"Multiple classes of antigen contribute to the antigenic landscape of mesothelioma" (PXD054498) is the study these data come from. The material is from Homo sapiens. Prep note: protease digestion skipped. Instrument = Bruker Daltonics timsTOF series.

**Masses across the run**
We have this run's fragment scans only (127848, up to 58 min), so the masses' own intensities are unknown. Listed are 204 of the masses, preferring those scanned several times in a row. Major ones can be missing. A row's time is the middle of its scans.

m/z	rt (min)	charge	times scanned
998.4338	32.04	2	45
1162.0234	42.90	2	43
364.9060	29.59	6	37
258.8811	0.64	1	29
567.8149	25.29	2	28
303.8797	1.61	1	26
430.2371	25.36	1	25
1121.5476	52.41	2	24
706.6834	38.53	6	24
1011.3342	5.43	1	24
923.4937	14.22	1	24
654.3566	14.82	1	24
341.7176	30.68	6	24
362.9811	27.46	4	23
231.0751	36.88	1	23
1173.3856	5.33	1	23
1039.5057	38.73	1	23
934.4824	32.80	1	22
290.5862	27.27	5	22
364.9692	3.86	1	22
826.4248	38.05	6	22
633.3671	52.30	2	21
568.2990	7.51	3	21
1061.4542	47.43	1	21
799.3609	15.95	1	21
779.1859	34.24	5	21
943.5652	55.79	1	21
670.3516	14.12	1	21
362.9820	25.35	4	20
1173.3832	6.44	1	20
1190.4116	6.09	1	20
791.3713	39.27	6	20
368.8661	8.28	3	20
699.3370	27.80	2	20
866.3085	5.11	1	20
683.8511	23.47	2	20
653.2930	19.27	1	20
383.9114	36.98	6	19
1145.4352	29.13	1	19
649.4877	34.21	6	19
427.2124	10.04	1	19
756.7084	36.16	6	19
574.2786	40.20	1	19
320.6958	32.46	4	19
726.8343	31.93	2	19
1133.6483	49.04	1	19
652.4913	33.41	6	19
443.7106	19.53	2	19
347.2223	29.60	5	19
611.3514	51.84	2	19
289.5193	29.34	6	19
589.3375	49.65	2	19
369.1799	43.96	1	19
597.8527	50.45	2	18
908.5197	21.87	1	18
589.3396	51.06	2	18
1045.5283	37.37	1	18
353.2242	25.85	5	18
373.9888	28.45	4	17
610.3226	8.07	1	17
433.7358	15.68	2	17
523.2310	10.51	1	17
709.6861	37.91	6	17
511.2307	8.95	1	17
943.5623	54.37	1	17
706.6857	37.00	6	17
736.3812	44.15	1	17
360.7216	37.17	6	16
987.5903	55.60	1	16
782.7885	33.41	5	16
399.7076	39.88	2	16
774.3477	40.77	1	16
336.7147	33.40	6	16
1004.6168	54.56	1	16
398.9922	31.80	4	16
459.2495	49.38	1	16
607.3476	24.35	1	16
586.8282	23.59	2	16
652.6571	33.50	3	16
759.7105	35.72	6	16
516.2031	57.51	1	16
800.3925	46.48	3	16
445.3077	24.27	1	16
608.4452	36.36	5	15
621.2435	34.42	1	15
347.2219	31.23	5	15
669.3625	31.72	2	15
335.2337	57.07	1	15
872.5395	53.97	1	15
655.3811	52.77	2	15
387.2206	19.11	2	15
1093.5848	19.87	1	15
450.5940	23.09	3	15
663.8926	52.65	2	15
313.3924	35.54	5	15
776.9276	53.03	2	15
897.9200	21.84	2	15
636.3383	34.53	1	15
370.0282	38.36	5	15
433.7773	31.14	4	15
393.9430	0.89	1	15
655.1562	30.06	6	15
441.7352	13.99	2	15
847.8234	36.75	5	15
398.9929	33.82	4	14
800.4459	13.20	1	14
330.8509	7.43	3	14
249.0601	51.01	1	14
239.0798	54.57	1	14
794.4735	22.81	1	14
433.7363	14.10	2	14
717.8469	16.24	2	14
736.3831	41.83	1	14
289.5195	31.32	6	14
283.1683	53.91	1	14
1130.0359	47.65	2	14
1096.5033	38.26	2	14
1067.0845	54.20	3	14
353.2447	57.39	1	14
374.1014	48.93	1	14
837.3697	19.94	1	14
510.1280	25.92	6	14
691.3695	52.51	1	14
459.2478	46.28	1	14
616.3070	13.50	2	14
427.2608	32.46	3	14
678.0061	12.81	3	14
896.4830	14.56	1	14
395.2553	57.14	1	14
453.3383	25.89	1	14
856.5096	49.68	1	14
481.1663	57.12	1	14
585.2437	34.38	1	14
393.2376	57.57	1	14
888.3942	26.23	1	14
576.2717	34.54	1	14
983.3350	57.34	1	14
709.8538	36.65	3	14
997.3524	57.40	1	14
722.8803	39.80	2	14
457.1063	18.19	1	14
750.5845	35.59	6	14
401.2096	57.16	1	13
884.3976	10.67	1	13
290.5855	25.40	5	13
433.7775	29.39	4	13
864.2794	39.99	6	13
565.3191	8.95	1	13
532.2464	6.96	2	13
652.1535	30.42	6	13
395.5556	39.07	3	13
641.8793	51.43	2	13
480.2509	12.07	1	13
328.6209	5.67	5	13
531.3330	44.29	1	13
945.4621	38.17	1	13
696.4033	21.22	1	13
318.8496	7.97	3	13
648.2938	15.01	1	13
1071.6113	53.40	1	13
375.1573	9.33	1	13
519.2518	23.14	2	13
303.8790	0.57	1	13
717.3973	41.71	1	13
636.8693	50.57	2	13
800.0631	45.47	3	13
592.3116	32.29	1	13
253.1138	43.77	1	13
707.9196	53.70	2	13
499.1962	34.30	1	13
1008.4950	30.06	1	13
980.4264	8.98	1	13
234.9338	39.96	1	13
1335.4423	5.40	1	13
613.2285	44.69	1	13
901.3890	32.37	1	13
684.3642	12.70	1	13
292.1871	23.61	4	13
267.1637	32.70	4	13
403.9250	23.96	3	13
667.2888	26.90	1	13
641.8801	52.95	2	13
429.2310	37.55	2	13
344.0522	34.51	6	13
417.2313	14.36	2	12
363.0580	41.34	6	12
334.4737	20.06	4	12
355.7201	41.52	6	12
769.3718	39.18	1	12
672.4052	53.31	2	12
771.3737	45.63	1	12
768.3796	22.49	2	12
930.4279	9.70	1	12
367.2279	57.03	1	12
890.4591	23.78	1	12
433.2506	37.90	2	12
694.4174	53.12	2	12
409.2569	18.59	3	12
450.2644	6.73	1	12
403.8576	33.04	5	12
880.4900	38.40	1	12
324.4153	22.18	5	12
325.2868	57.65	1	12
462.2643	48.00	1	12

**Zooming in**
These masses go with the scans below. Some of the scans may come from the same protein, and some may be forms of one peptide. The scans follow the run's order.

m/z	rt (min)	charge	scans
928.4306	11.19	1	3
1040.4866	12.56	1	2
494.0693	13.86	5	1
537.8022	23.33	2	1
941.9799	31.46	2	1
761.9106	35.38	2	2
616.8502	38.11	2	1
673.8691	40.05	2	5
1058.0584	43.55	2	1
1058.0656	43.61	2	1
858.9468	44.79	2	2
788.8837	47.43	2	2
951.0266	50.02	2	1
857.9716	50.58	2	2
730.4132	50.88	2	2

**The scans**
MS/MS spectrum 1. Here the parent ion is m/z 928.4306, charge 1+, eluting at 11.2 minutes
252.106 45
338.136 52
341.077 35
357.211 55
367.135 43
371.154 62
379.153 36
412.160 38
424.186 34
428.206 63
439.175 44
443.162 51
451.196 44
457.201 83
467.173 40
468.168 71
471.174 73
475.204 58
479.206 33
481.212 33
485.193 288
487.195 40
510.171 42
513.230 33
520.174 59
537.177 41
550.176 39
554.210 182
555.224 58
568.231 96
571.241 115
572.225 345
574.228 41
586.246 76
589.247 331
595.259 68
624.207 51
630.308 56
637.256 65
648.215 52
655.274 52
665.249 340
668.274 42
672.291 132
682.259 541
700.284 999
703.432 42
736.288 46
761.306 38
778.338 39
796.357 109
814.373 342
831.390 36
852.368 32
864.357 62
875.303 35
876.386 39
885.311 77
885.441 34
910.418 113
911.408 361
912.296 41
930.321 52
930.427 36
Peak annotations: {"y3": 357.211, "y6": 630.308, "y8": 814.373, "b5": 485.193, "b6": 572.225, "b7": 700.284, "b4-H2O": 338.136, "b5-NH3": 468.168, "b6-H2O": 554.210, "b7-H2O": 682.259, "a5": 457.201, "a7": 672.291, "parent-H2O": 910.418, "parent-NH3": 911.408, "int PSGE": 371.154, "int PSGESQ": 586.246}
Possible sequences:
  NPSGESQPL: 0.99

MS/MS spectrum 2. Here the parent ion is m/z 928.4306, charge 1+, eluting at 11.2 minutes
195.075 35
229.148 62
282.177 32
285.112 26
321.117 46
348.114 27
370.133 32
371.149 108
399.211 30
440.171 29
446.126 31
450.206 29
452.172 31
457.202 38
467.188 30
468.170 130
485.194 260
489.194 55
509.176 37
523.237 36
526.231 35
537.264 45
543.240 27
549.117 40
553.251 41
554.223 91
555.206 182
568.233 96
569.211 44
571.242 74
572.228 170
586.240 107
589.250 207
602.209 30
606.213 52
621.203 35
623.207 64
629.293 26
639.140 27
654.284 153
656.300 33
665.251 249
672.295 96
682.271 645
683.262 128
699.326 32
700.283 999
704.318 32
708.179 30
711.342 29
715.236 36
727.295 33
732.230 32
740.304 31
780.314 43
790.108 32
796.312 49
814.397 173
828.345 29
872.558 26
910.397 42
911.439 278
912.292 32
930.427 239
Same precursor as scan 1 and at about the same time. Recurring here: scan 1's b5, b6 and b7.
Peak annotations: {"y2": 229.148, "y8": 814.397, "b5": 485.194, "b6": 572.228, "b7": 700.283, "y7-H2O": 699.326, "b5-H2O": 467.188, "b5-NH3": 468.170, "b6-H2O": 554.223, "b6-NH3": 555.206, "b7-H2O": 682.271, "b7-NH3": 683.262, "b8-NH3": 780.314, "a5": 457.202, "a7": 672.295, "parent-H2O": 910.397, "int PSGE": 371.149, "int PSGESQ": 586.240}
Possible sequences:
  NPSGESQPL: 0.99

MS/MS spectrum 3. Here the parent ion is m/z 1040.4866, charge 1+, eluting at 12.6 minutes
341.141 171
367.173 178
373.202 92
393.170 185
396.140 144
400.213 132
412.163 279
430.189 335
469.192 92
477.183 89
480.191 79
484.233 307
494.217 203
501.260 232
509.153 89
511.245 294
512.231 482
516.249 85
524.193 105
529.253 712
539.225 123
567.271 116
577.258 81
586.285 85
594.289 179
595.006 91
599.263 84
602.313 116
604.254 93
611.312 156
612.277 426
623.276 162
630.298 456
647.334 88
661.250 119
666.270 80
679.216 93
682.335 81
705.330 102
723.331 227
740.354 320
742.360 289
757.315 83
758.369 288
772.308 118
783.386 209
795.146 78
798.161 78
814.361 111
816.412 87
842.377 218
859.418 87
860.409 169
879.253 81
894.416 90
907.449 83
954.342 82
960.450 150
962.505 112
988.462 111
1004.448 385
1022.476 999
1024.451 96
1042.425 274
Peak annotations: {"y4": 512.231, "y5": 611.312, "y6": 682.335, "y7": 783.386, "b4": 430.189, "b5": 529.253, "b6": 630.298, "b7": 758.369, "b8": 859.418, "y3-H2O": 393.170, "y4-H2O": 494.217, "y5-NH3": 594.289, "y8-H2O": 894.416, "b4-H2O": 412.163, "b5-H2O": 511.245, "b6-H2O": 612.277, "b7-H2O": 740.354, "b8-NH3": 842.377, "a5": 501.260, "a6": 602.313, "parent-H2O": 1022.476, "int TAVT": 373.202, "int AVTQ": 400.213}
Possible sequences:
  QETAVTQTY: 0.98

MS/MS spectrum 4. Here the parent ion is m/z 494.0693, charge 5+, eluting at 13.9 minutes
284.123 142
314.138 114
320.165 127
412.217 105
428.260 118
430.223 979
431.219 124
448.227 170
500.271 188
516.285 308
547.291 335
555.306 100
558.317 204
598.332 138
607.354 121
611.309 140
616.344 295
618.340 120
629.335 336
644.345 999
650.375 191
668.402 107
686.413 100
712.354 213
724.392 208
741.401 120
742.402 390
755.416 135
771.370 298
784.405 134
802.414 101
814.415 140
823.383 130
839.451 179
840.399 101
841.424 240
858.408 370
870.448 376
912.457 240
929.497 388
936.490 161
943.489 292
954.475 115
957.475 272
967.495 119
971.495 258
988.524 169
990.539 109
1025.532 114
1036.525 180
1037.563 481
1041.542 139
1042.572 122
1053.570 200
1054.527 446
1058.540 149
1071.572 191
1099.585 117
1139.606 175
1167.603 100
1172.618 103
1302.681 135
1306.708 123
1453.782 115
Peak annotations: {"y4": 430.223, "y5": 558.317, "y6": 686.413, "y9": 929.497, "y10": 1058.540, "y12^2": 650.375, "b4": 516.285, "b5": 644.345, "b6": 741.401, "b8": 967.495, "b9": 1054.527, "b10": 1167.603, "y4-H2O": 412.217, "y6-H2O": 668.402, "y7-NH3": 784.405, "y8-NH3": 841.424, "y9-NH3": 912.457, "b9-H2O": 1036.525, "a5": 616.344, "a10": 1139.606, "int PDA": 284.123, "int YRQ": 448.227, "int VYRQ": 547.291, "int PESLK": 555.306, "y4 iso1": 431.219}
Possible sequences:
  PVYRQPPESLKLEAGDKKPDAK: 0.99

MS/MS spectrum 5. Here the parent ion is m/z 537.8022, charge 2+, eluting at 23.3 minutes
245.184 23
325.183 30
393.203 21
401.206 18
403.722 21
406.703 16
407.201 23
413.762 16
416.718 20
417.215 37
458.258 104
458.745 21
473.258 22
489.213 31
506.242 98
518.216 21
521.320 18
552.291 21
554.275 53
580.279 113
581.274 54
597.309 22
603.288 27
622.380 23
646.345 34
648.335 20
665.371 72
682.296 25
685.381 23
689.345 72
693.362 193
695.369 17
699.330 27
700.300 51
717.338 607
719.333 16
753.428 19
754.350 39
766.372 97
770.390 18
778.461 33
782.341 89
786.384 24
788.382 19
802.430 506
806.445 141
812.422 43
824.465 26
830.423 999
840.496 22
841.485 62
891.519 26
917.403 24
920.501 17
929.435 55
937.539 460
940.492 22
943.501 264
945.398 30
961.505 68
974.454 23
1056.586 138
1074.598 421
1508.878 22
Peak annotations: {"y2": 245.184, "y7": 840.496, "y8": 937.539, "b4": 506.242, "b5": 603.288, "b6": 717.338, "b7": 830.423, "b8": 943.501, "y8-NH3": 920.501, "b4-NH3": 489.213, "b6-H2O": 699.330, "b7-H2O^2": 406.703, "b7-NH3^2": 407.201, "a6": 689.345, "a7": 802.430, "parent": 1074.598, "int PNL": 325.183, "int PRDPN": 580.279, "int PRDPNL": 693.362, "int PRDPN iso1": 581.274}
Possible sequences:
  HPRDPNLLL: 0.99

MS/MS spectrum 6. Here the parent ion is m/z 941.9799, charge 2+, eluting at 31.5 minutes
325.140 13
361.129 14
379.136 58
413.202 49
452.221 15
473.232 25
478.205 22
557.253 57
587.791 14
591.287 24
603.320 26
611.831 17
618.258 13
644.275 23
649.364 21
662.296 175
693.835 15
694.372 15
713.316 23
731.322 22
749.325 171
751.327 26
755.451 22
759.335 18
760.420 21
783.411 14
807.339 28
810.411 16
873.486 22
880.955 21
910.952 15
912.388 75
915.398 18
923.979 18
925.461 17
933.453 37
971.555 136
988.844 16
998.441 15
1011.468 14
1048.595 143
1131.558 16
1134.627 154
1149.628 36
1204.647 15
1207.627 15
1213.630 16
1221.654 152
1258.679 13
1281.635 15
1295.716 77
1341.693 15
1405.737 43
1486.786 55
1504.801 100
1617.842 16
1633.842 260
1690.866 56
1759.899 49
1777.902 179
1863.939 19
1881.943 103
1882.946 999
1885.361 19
Peak annotations: {"y4": 379.136, "y5": 478.205, "y7": 662.296, "y8": 749.325, "y9": 912.388, "y10": 1011.468, "b6": 603.320, "b9": 971.555, "b10": 1134.627, "b11": 1221.654, "b13": 1405.737, "b14": 1504.801, "b15": 1633.842, "b16": 1690.866, "b17": 1777.902, "y4-H2O": 361.129, "y7-H2O": 644.275, "y8-H2O": 731.322, "b11-NH3": 1204.647, "b13-H2O^2": 694.372, "b14-H2O": 1486.786, "b17-H2O": 1759.899, "b17-NH3^2": 880.955, "parent-NH3^2": 933.453, "parent": 1882.946, "int PSVE": 413.202, "int PSVEGS": 557.253}
Possible sequences:
  APITGYRIVYSPSVEGSS: 0.99

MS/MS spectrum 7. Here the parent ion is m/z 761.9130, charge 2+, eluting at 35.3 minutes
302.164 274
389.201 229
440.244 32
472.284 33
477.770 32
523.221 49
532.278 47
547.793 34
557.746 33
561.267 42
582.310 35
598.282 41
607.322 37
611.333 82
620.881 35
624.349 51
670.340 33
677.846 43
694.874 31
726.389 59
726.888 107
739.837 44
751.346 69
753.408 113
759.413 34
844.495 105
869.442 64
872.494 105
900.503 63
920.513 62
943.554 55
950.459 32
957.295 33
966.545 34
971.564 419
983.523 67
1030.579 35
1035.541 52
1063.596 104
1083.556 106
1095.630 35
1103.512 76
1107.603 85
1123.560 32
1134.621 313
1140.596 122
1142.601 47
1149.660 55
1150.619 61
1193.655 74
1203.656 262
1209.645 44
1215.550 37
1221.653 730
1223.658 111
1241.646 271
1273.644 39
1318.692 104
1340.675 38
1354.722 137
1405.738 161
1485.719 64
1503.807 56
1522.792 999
Compared with scan 6, this peptide measures about 360.13 Da lighter. Recurring here: that scan's b9, b10, b11 and b13. Shifted by that mass: scan 6's y7 to 302.164 (y3 here), y8 to 389.201 (y4 here).
Peak annotations: {"y3": 302.164, "y4": 389.201, "y8": 920.513, "y9": 1083.556, "y10": 1140.596, "y11": 1241.646, "y12": 1354.722, "y13^2": 726.389, "b5": 440.244, "b7": 759.413, "b8": 872.494, "b9": 971.564, "b10": 1134.621, "b11": 1221.653, "b11^2": 611.333, "b12": 1318.692, "b13": 1405.738, "y10-NH3": 1123.560, "y11-H2O": 1223.658, "b9-NH3^2": 477.770, "b11-H2O": 1203.656, "b13-NH3^2": 694.874, "a8": 844.495, "a9": 943.554, "a11": 1193.655, "parent-NH3^2": 753.408, "int PITGY": 532.278}
Possible sequences:
  APITGYRIVYSPSV: 0.99

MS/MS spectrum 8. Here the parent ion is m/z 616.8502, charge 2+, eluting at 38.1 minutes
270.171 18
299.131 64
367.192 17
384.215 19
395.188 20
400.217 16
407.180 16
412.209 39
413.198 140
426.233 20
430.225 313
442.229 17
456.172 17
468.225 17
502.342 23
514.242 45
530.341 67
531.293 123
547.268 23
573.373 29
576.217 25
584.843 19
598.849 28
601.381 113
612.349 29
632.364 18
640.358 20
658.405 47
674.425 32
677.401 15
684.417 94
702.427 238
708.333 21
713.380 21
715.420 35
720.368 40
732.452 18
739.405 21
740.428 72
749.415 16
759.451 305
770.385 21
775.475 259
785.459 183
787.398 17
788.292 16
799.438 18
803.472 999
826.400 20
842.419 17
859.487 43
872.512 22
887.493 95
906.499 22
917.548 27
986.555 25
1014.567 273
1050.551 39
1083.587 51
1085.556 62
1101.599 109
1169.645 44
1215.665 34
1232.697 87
Peak annotations: {"y4": 430.225, "b4": 530.341, "b5": 601.381, "b6": 702.427, "b7": 803.472, "b9": 1014.567, "b10": 1101.599, "y4-NH3": 413.198, "y5-NH3": 514.242, "b6-H2O": 684.417, "b7-H2O": 785.459, "b10-H2O": 1083.587, "a4": 502.342, "a6": 674.425, "a7": 775.475, "parent": 1232.697, "int PNS": 299.131}
Possible sequences:
  LRFLATTPNSL: 0.99

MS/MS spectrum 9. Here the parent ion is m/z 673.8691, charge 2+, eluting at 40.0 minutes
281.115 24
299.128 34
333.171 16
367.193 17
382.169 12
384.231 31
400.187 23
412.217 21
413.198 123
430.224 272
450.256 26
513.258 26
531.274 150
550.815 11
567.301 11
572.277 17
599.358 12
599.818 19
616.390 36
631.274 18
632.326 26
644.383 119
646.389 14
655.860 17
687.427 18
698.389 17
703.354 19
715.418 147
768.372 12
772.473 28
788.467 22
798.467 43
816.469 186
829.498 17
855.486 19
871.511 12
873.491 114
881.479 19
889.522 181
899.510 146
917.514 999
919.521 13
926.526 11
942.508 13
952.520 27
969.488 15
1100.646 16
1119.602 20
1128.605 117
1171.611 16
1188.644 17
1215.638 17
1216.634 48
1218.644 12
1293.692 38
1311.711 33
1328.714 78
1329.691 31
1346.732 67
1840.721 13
Relative to scan 8, this peptide measures about 114.04 Da heavier. Recurring here: that scan's y4. Shifted by that mass: scan 8's b4 to 644.383 (b5 here), b5 to 715.418 (b6 here), b6 to 816.469 (b7 here), b7 to 917.514 (b8 here), b9 to 1128.605 (b10 here).
Peak annotations: {"y3": 333.171, "y4": 430.224, "y5": 531.274, "y6": 632.326, "y7": 703.354, "y10": 1119.602, "b3": 384.231, "b5": 644.383, "b6": 715.418, "b7": 816.469, "b8": 917.514, "b10": 1128.605, "b11": 1215.638, "y4-H2O": 412.217, "y4-NH3": 413.198, "y5-H2O": 513.258, "b6-NH3": 698.389, "b7-H2O": 798.467, "b8-H2O": 899.510, "b8-H2O^2": 450.256, "b11-NH3^2": 599.818, "a5": 616.390, "a6": 687.427, "a7": 788.467, "a8": 889.522, "parent": 1346.732, "int PNS": 299.128}
Possible sequences:
  NLRFLATTPNSL: 0.98

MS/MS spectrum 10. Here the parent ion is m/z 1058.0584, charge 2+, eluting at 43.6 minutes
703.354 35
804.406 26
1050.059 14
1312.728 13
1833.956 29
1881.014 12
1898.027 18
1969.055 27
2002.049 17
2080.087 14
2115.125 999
Peak annotations: {"y7": 703.354, "y8": 804.406, "y17": 1833.956, "y19": 2002.049, "b18": 1898.027, "b19": 1969.055, "b18-NH3": 1881.014, "parent": 2115.125}
Possible sequences:
  IPAPTDLKFTQVTPTSLSAQ: 0.90

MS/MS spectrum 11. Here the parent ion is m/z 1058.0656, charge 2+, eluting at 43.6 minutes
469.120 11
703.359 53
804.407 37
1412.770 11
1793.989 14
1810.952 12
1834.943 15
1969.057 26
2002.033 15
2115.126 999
The same precursor as scan 10 and at about the same time. The peaks in common include scan 10's b19, y7, y8 and y19.
Peak annotations: {"y7": 703.359, "y8": 804.407, "y19": 2002.033, "b13": 1412.770, "b19": 1969.057, "parent": 2115.126}
Possible sequences:
  IPAPTDLKFTQVTPTSLSAQ: 0.90

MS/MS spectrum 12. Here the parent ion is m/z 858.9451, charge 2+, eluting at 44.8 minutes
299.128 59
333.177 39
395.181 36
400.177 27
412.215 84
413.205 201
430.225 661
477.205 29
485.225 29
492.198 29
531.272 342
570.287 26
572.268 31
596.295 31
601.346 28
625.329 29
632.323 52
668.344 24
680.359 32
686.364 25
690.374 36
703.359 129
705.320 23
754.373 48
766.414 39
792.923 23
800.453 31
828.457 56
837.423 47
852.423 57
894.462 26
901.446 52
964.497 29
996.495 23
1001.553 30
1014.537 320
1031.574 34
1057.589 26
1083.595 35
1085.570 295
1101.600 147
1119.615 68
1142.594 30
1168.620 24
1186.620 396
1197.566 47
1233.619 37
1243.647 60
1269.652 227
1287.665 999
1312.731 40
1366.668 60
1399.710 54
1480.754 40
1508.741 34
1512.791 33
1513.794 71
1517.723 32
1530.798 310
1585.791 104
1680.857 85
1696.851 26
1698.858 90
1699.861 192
Compared with scan 9, the neutral mass is about 370.15 Da heavier. Shared peaks include that scan's y3, y4, y5, y6, y7 and y10. Moved by the same mass: scan 9's b3 to 754.373 (b7 here), b5 to 1014.537 (b9 here), b6 to 1085.570 (b10 here), b7 to 1186.620 (b11 here), b8 to 1287.665 (b12 here).
Peak annotations: {"y3": 333.177, "y4": 430.225, "y5": 531.272, "y6": 632.323, "y7": 703.359, "y10": 1119.615, "y14": 1530.798, "b7": 754.373, "b8": 901.446, "b9": 1014.537, "b10": 1085.570, "b11": 1186.620, "b12": 1287.665, "b15": 1585.791, "y4-H2O": 412.215, "y4-NH3": 413.205, "y10-H2O": 1101.600, "y14-H2O": 1512.791, "y14-NH3": 1513.794, "y15-NH3^2": 792.923, "b11-H2O": 1168.620, "b12-H2O": 1269.652, "b14-H2O": 1480.754, "a10": 1057.589, "int TPNS": 400.177}
Possible sequences:
  DAPSNLRFLATTPNSL: 0.99

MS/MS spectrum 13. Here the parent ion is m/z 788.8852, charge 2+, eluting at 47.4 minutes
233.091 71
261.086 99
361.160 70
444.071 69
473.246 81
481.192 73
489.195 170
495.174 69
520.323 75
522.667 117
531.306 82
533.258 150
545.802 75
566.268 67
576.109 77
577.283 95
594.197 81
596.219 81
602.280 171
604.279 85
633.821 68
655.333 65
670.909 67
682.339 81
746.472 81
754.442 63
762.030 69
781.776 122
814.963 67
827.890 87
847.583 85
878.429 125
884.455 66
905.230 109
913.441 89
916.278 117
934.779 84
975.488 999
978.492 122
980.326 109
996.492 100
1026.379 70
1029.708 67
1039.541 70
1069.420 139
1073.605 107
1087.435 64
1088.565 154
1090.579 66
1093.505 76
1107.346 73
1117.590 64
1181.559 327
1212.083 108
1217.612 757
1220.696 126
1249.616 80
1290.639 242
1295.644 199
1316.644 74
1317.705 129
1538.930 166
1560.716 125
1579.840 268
Peak annotations: {"y6": 878.429, "y7": 975.488, "y8": 1088.565, "y9": 1217.612, "y10": 1316.644, "b2": 261.086, "b4": 489.195, "b5": 602.280, "b9": 1181.559, "a2": 233.091}
Possible sequences:
  MEVELPYRYITY: 0.99

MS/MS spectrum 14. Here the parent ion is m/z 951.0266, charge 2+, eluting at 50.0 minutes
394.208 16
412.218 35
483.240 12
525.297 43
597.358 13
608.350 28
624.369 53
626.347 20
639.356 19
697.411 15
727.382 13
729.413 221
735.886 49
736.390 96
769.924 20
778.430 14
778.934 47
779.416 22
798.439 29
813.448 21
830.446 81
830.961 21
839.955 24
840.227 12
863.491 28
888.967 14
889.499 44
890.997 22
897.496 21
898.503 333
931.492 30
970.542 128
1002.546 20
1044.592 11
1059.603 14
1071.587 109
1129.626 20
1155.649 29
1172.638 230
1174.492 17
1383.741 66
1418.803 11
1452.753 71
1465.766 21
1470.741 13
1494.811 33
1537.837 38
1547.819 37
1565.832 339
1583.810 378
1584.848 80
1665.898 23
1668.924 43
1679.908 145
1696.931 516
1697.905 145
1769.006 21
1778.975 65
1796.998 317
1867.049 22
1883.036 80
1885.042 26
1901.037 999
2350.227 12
Peak annotations: {"y7": 729.413, "y8": 830.446, "y9": 931.492, "y10": 1002.546, "y13": 1418.803, "b6": 639.356, "b9": 970.542, "b10": 1071.587, "b11": 1172.638, "b13": 1383.741, "b14": 1470.741, "b14^2": 735.886, "b16": 1696.931, "b17^2": 898.503, "y8-NH3": 813.448, "b12-H2O^2": 626.347, "b14-H2O": 1452.753, "b14-NH3^2": 727.382, "b15-H2O": 1565.832, "b16-NH3": 1679.908, "b16-H2O^2": 839.955, "b17-NH3": 1778.975, "b17-H2O^2": 889.499, "a16": 1668.924, "parent": 1901.037, "int PSNL": 412.218, "int PNSLL": 525.297, "int PNSLLV": 624.369}
Possible sequences:
  APSNLRFLATTPNSLLVS: 0.99

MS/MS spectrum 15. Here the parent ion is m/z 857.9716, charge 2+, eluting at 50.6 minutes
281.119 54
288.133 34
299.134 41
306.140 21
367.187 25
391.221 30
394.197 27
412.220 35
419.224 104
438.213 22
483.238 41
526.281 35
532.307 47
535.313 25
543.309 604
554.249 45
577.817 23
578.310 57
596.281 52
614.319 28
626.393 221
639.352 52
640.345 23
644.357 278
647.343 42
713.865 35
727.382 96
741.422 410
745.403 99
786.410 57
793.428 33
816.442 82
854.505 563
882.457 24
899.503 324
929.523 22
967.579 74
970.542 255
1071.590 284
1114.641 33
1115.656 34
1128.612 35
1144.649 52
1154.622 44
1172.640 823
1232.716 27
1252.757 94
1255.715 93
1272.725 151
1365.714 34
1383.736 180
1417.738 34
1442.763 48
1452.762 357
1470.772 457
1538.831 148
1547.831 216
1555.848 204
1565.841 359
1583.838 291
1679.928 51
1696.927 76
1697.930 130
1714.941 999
Against scan 14, this peptide measures about 186.11 Da lighter. The peaks in common include scan 14's b6, b9, b10, b11, b13 and b14. Shifted by that mass: scan 14's y7 to 543.309 (y5 here), y10 to 816.442 (y8 here).
Peak annotations: {"y5": 543.309, "y6": 644.357, "y7": 745.403, "y8": 816.442, "y9": 929.523, "b6": 639.352, "b7": 786.410, "b8": 899.503, "b9": 970.542, "b10": 1071.590, "b11": 1172.640, "b13": 1383.736, "b14": 1470.772, "b15": 1583.838, "y5-NH3": 526.281, "y7-H2O": 727.382, "b11-H2O": 1154.622, "b11-H2O^2": 577.817, "b11-NH3^2": 578.310, "b13-H2O": 1365.714, "b14-H2O": 1452.762, "b15-H2O": 1565.841, "a11": 1144.649, "a14": 1442.763, "a15": 1555.848, "parent": 1714.941, "int PSN-H2O": 281.119, "int PSN": 299.134, "int PSNL": 412.220, "b6 iso1": 640.345}
Possible sequences:
  APSNLRFLATTPNSLL: 0.99

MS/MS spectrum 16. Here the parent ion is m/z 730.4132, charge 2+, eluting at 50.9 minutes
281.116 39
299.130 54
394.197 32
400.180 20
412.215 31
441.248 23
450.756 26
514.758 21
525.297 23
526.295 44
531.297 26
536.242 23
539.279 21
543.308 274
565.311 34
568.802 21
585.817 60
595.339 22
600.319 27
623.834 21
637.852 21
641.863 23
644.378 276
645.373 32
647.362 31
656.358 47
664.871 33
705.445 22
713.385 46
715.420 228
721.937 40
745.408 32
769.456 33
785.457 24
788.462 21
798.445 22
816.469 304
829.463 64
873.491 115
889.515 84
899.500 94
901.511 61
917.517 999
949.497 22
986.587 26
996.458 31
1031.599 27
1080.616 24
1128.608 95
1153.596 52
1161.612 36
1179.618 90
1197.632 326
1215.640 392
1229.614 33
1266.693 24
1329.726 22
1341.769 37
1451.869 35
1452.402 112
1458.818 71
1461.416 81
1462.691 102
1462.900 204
Relative to scan 9, this peptide measures about 113.09 Da heavier. Recurring here: that scan's b5, b6, b7, b8, b10 and b11. Moved by the same mass: scan 9's y4 to 543.308 (y5 here), y6 to 745.408 (y7 here).
Peak annotations: {"y5": 543.308, "y7": 745.408, "b4": 531.297, "b5": 644.378, "b6": 715.420, "b7": 816.469, "b8": 917.517, "b10": 1128.608, "b11": 1215.640, "b12^2": 664.871, "y5-H2O": 525.297, "y5-NH3": 526.295, "b7-H2O": 798.445, "b8-H2O": 899.500, "b8-NH3^2": 450.756, "b11-H2O": 1197.632, "b12-NH3^2": 656.358, "a7": 788.462, "a8": 889.515, "int PNS": 299.130, "int TPNS": 400.180, "int PNSL": 412.215, "b5 iso1": 645.373}
Possible sequences:
  NLRFLATTPNSLL: 0.99

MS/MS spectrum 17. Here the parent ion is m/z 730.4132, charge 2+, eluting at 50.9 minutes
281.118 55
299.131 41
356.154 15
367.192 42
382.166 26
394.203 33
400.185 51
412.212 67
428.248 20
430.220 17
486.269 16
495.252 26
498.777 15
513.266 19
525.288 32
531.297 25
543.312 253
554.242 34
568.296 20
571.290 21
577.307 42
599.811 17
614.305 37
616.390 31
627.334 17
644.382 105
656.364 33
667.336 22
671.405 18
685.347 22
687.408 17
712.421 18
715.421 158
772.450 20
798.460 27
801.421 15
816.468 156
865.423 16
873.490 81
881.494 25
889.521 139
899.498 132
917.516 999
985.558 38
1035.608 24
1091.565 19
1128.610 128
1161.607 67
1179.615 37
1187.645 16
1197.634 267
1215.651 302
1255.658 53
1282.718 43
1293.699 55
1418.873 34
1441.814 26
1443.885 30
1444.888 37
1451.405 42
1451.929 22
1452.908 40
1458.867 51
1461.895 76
Same precursor as scan 16 and at about the same time. Recurring here: scan 16's b4, b5, b6, b7, b8, b10, b11 and y5.
Peak annotations: {"y5": 543.312, "b4": 531.297, "b5": 644.382, "b6": 715.421, "b7": 816.468, "b8": 917.516, "b10": 1128.610, "b11": 1215.651, "y4-H2O": 428.248, "y6-NH3": 627.334, "b7-H2O": 798.460, "b8-H2O": 899.498, "b9-H2O^2": 498.777, "b11-H2O": 1197.634, "b11-NH3^2": 599.811, "a5": 616.390, "a8": 889.521, "a11": 1187.645, "int PNS-H2O": 281.118, "int PNS": 299.131, "int TPNS": 400.185, "int PNSL": 412.212}
Possible sequences:
  NLRFLATTPNSLL: 0.99

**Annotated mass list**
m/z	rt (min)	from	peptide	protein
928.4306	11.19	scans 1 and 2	NPSGESQPL	FN1
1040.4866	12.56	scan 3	QETAVTQTY	FN1
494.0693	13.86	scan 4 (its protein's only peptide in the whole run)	PVYRQPPESLKLEAGDKKPDAK	NDUFS3 (rests on one peptide)
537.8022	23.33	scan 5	HPRDPNLLL	EED
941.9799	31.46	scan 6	APITGYRIVYSPSVEGSS	FN1
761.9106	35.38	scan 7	APITGYRIVYSPSV	FN1
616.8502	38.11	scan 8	LRFLATTPNSL	FN1
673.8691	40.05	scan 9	NLRFLATTPNSL	FN1
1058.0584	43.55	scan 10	IPAPTDLKFTQVTPTSLSAQ	FN1
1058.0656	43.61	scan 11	IPAPTDLKFTQVTPTSLSAQ	FN1
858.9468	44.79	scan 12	DAPSNLRFLATTPNSL	FN1
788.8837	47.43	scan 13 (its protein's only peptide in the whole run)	MEVELPYRYITY	SGPP1 (rests on one peptide)
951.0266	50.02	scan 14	APSNLRFLATTPNSLLVS	FN1
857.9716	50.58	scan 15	APSNLRFLATTPNSLL	FN1
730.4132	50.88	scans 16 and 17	NLRFLATTPNSLL	FN1

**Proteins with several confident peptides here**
- Scans 1, 2, 3, 6, 7, 8, 9, 10, 11, 12, 14, 15, 16 and 17: 11 peptides of Fibronectin (FN1, P02751). These scans cover residues 343-351, 836-853, 1707-1715, 1813-1832 and 1995-2013 of its 2477 residues.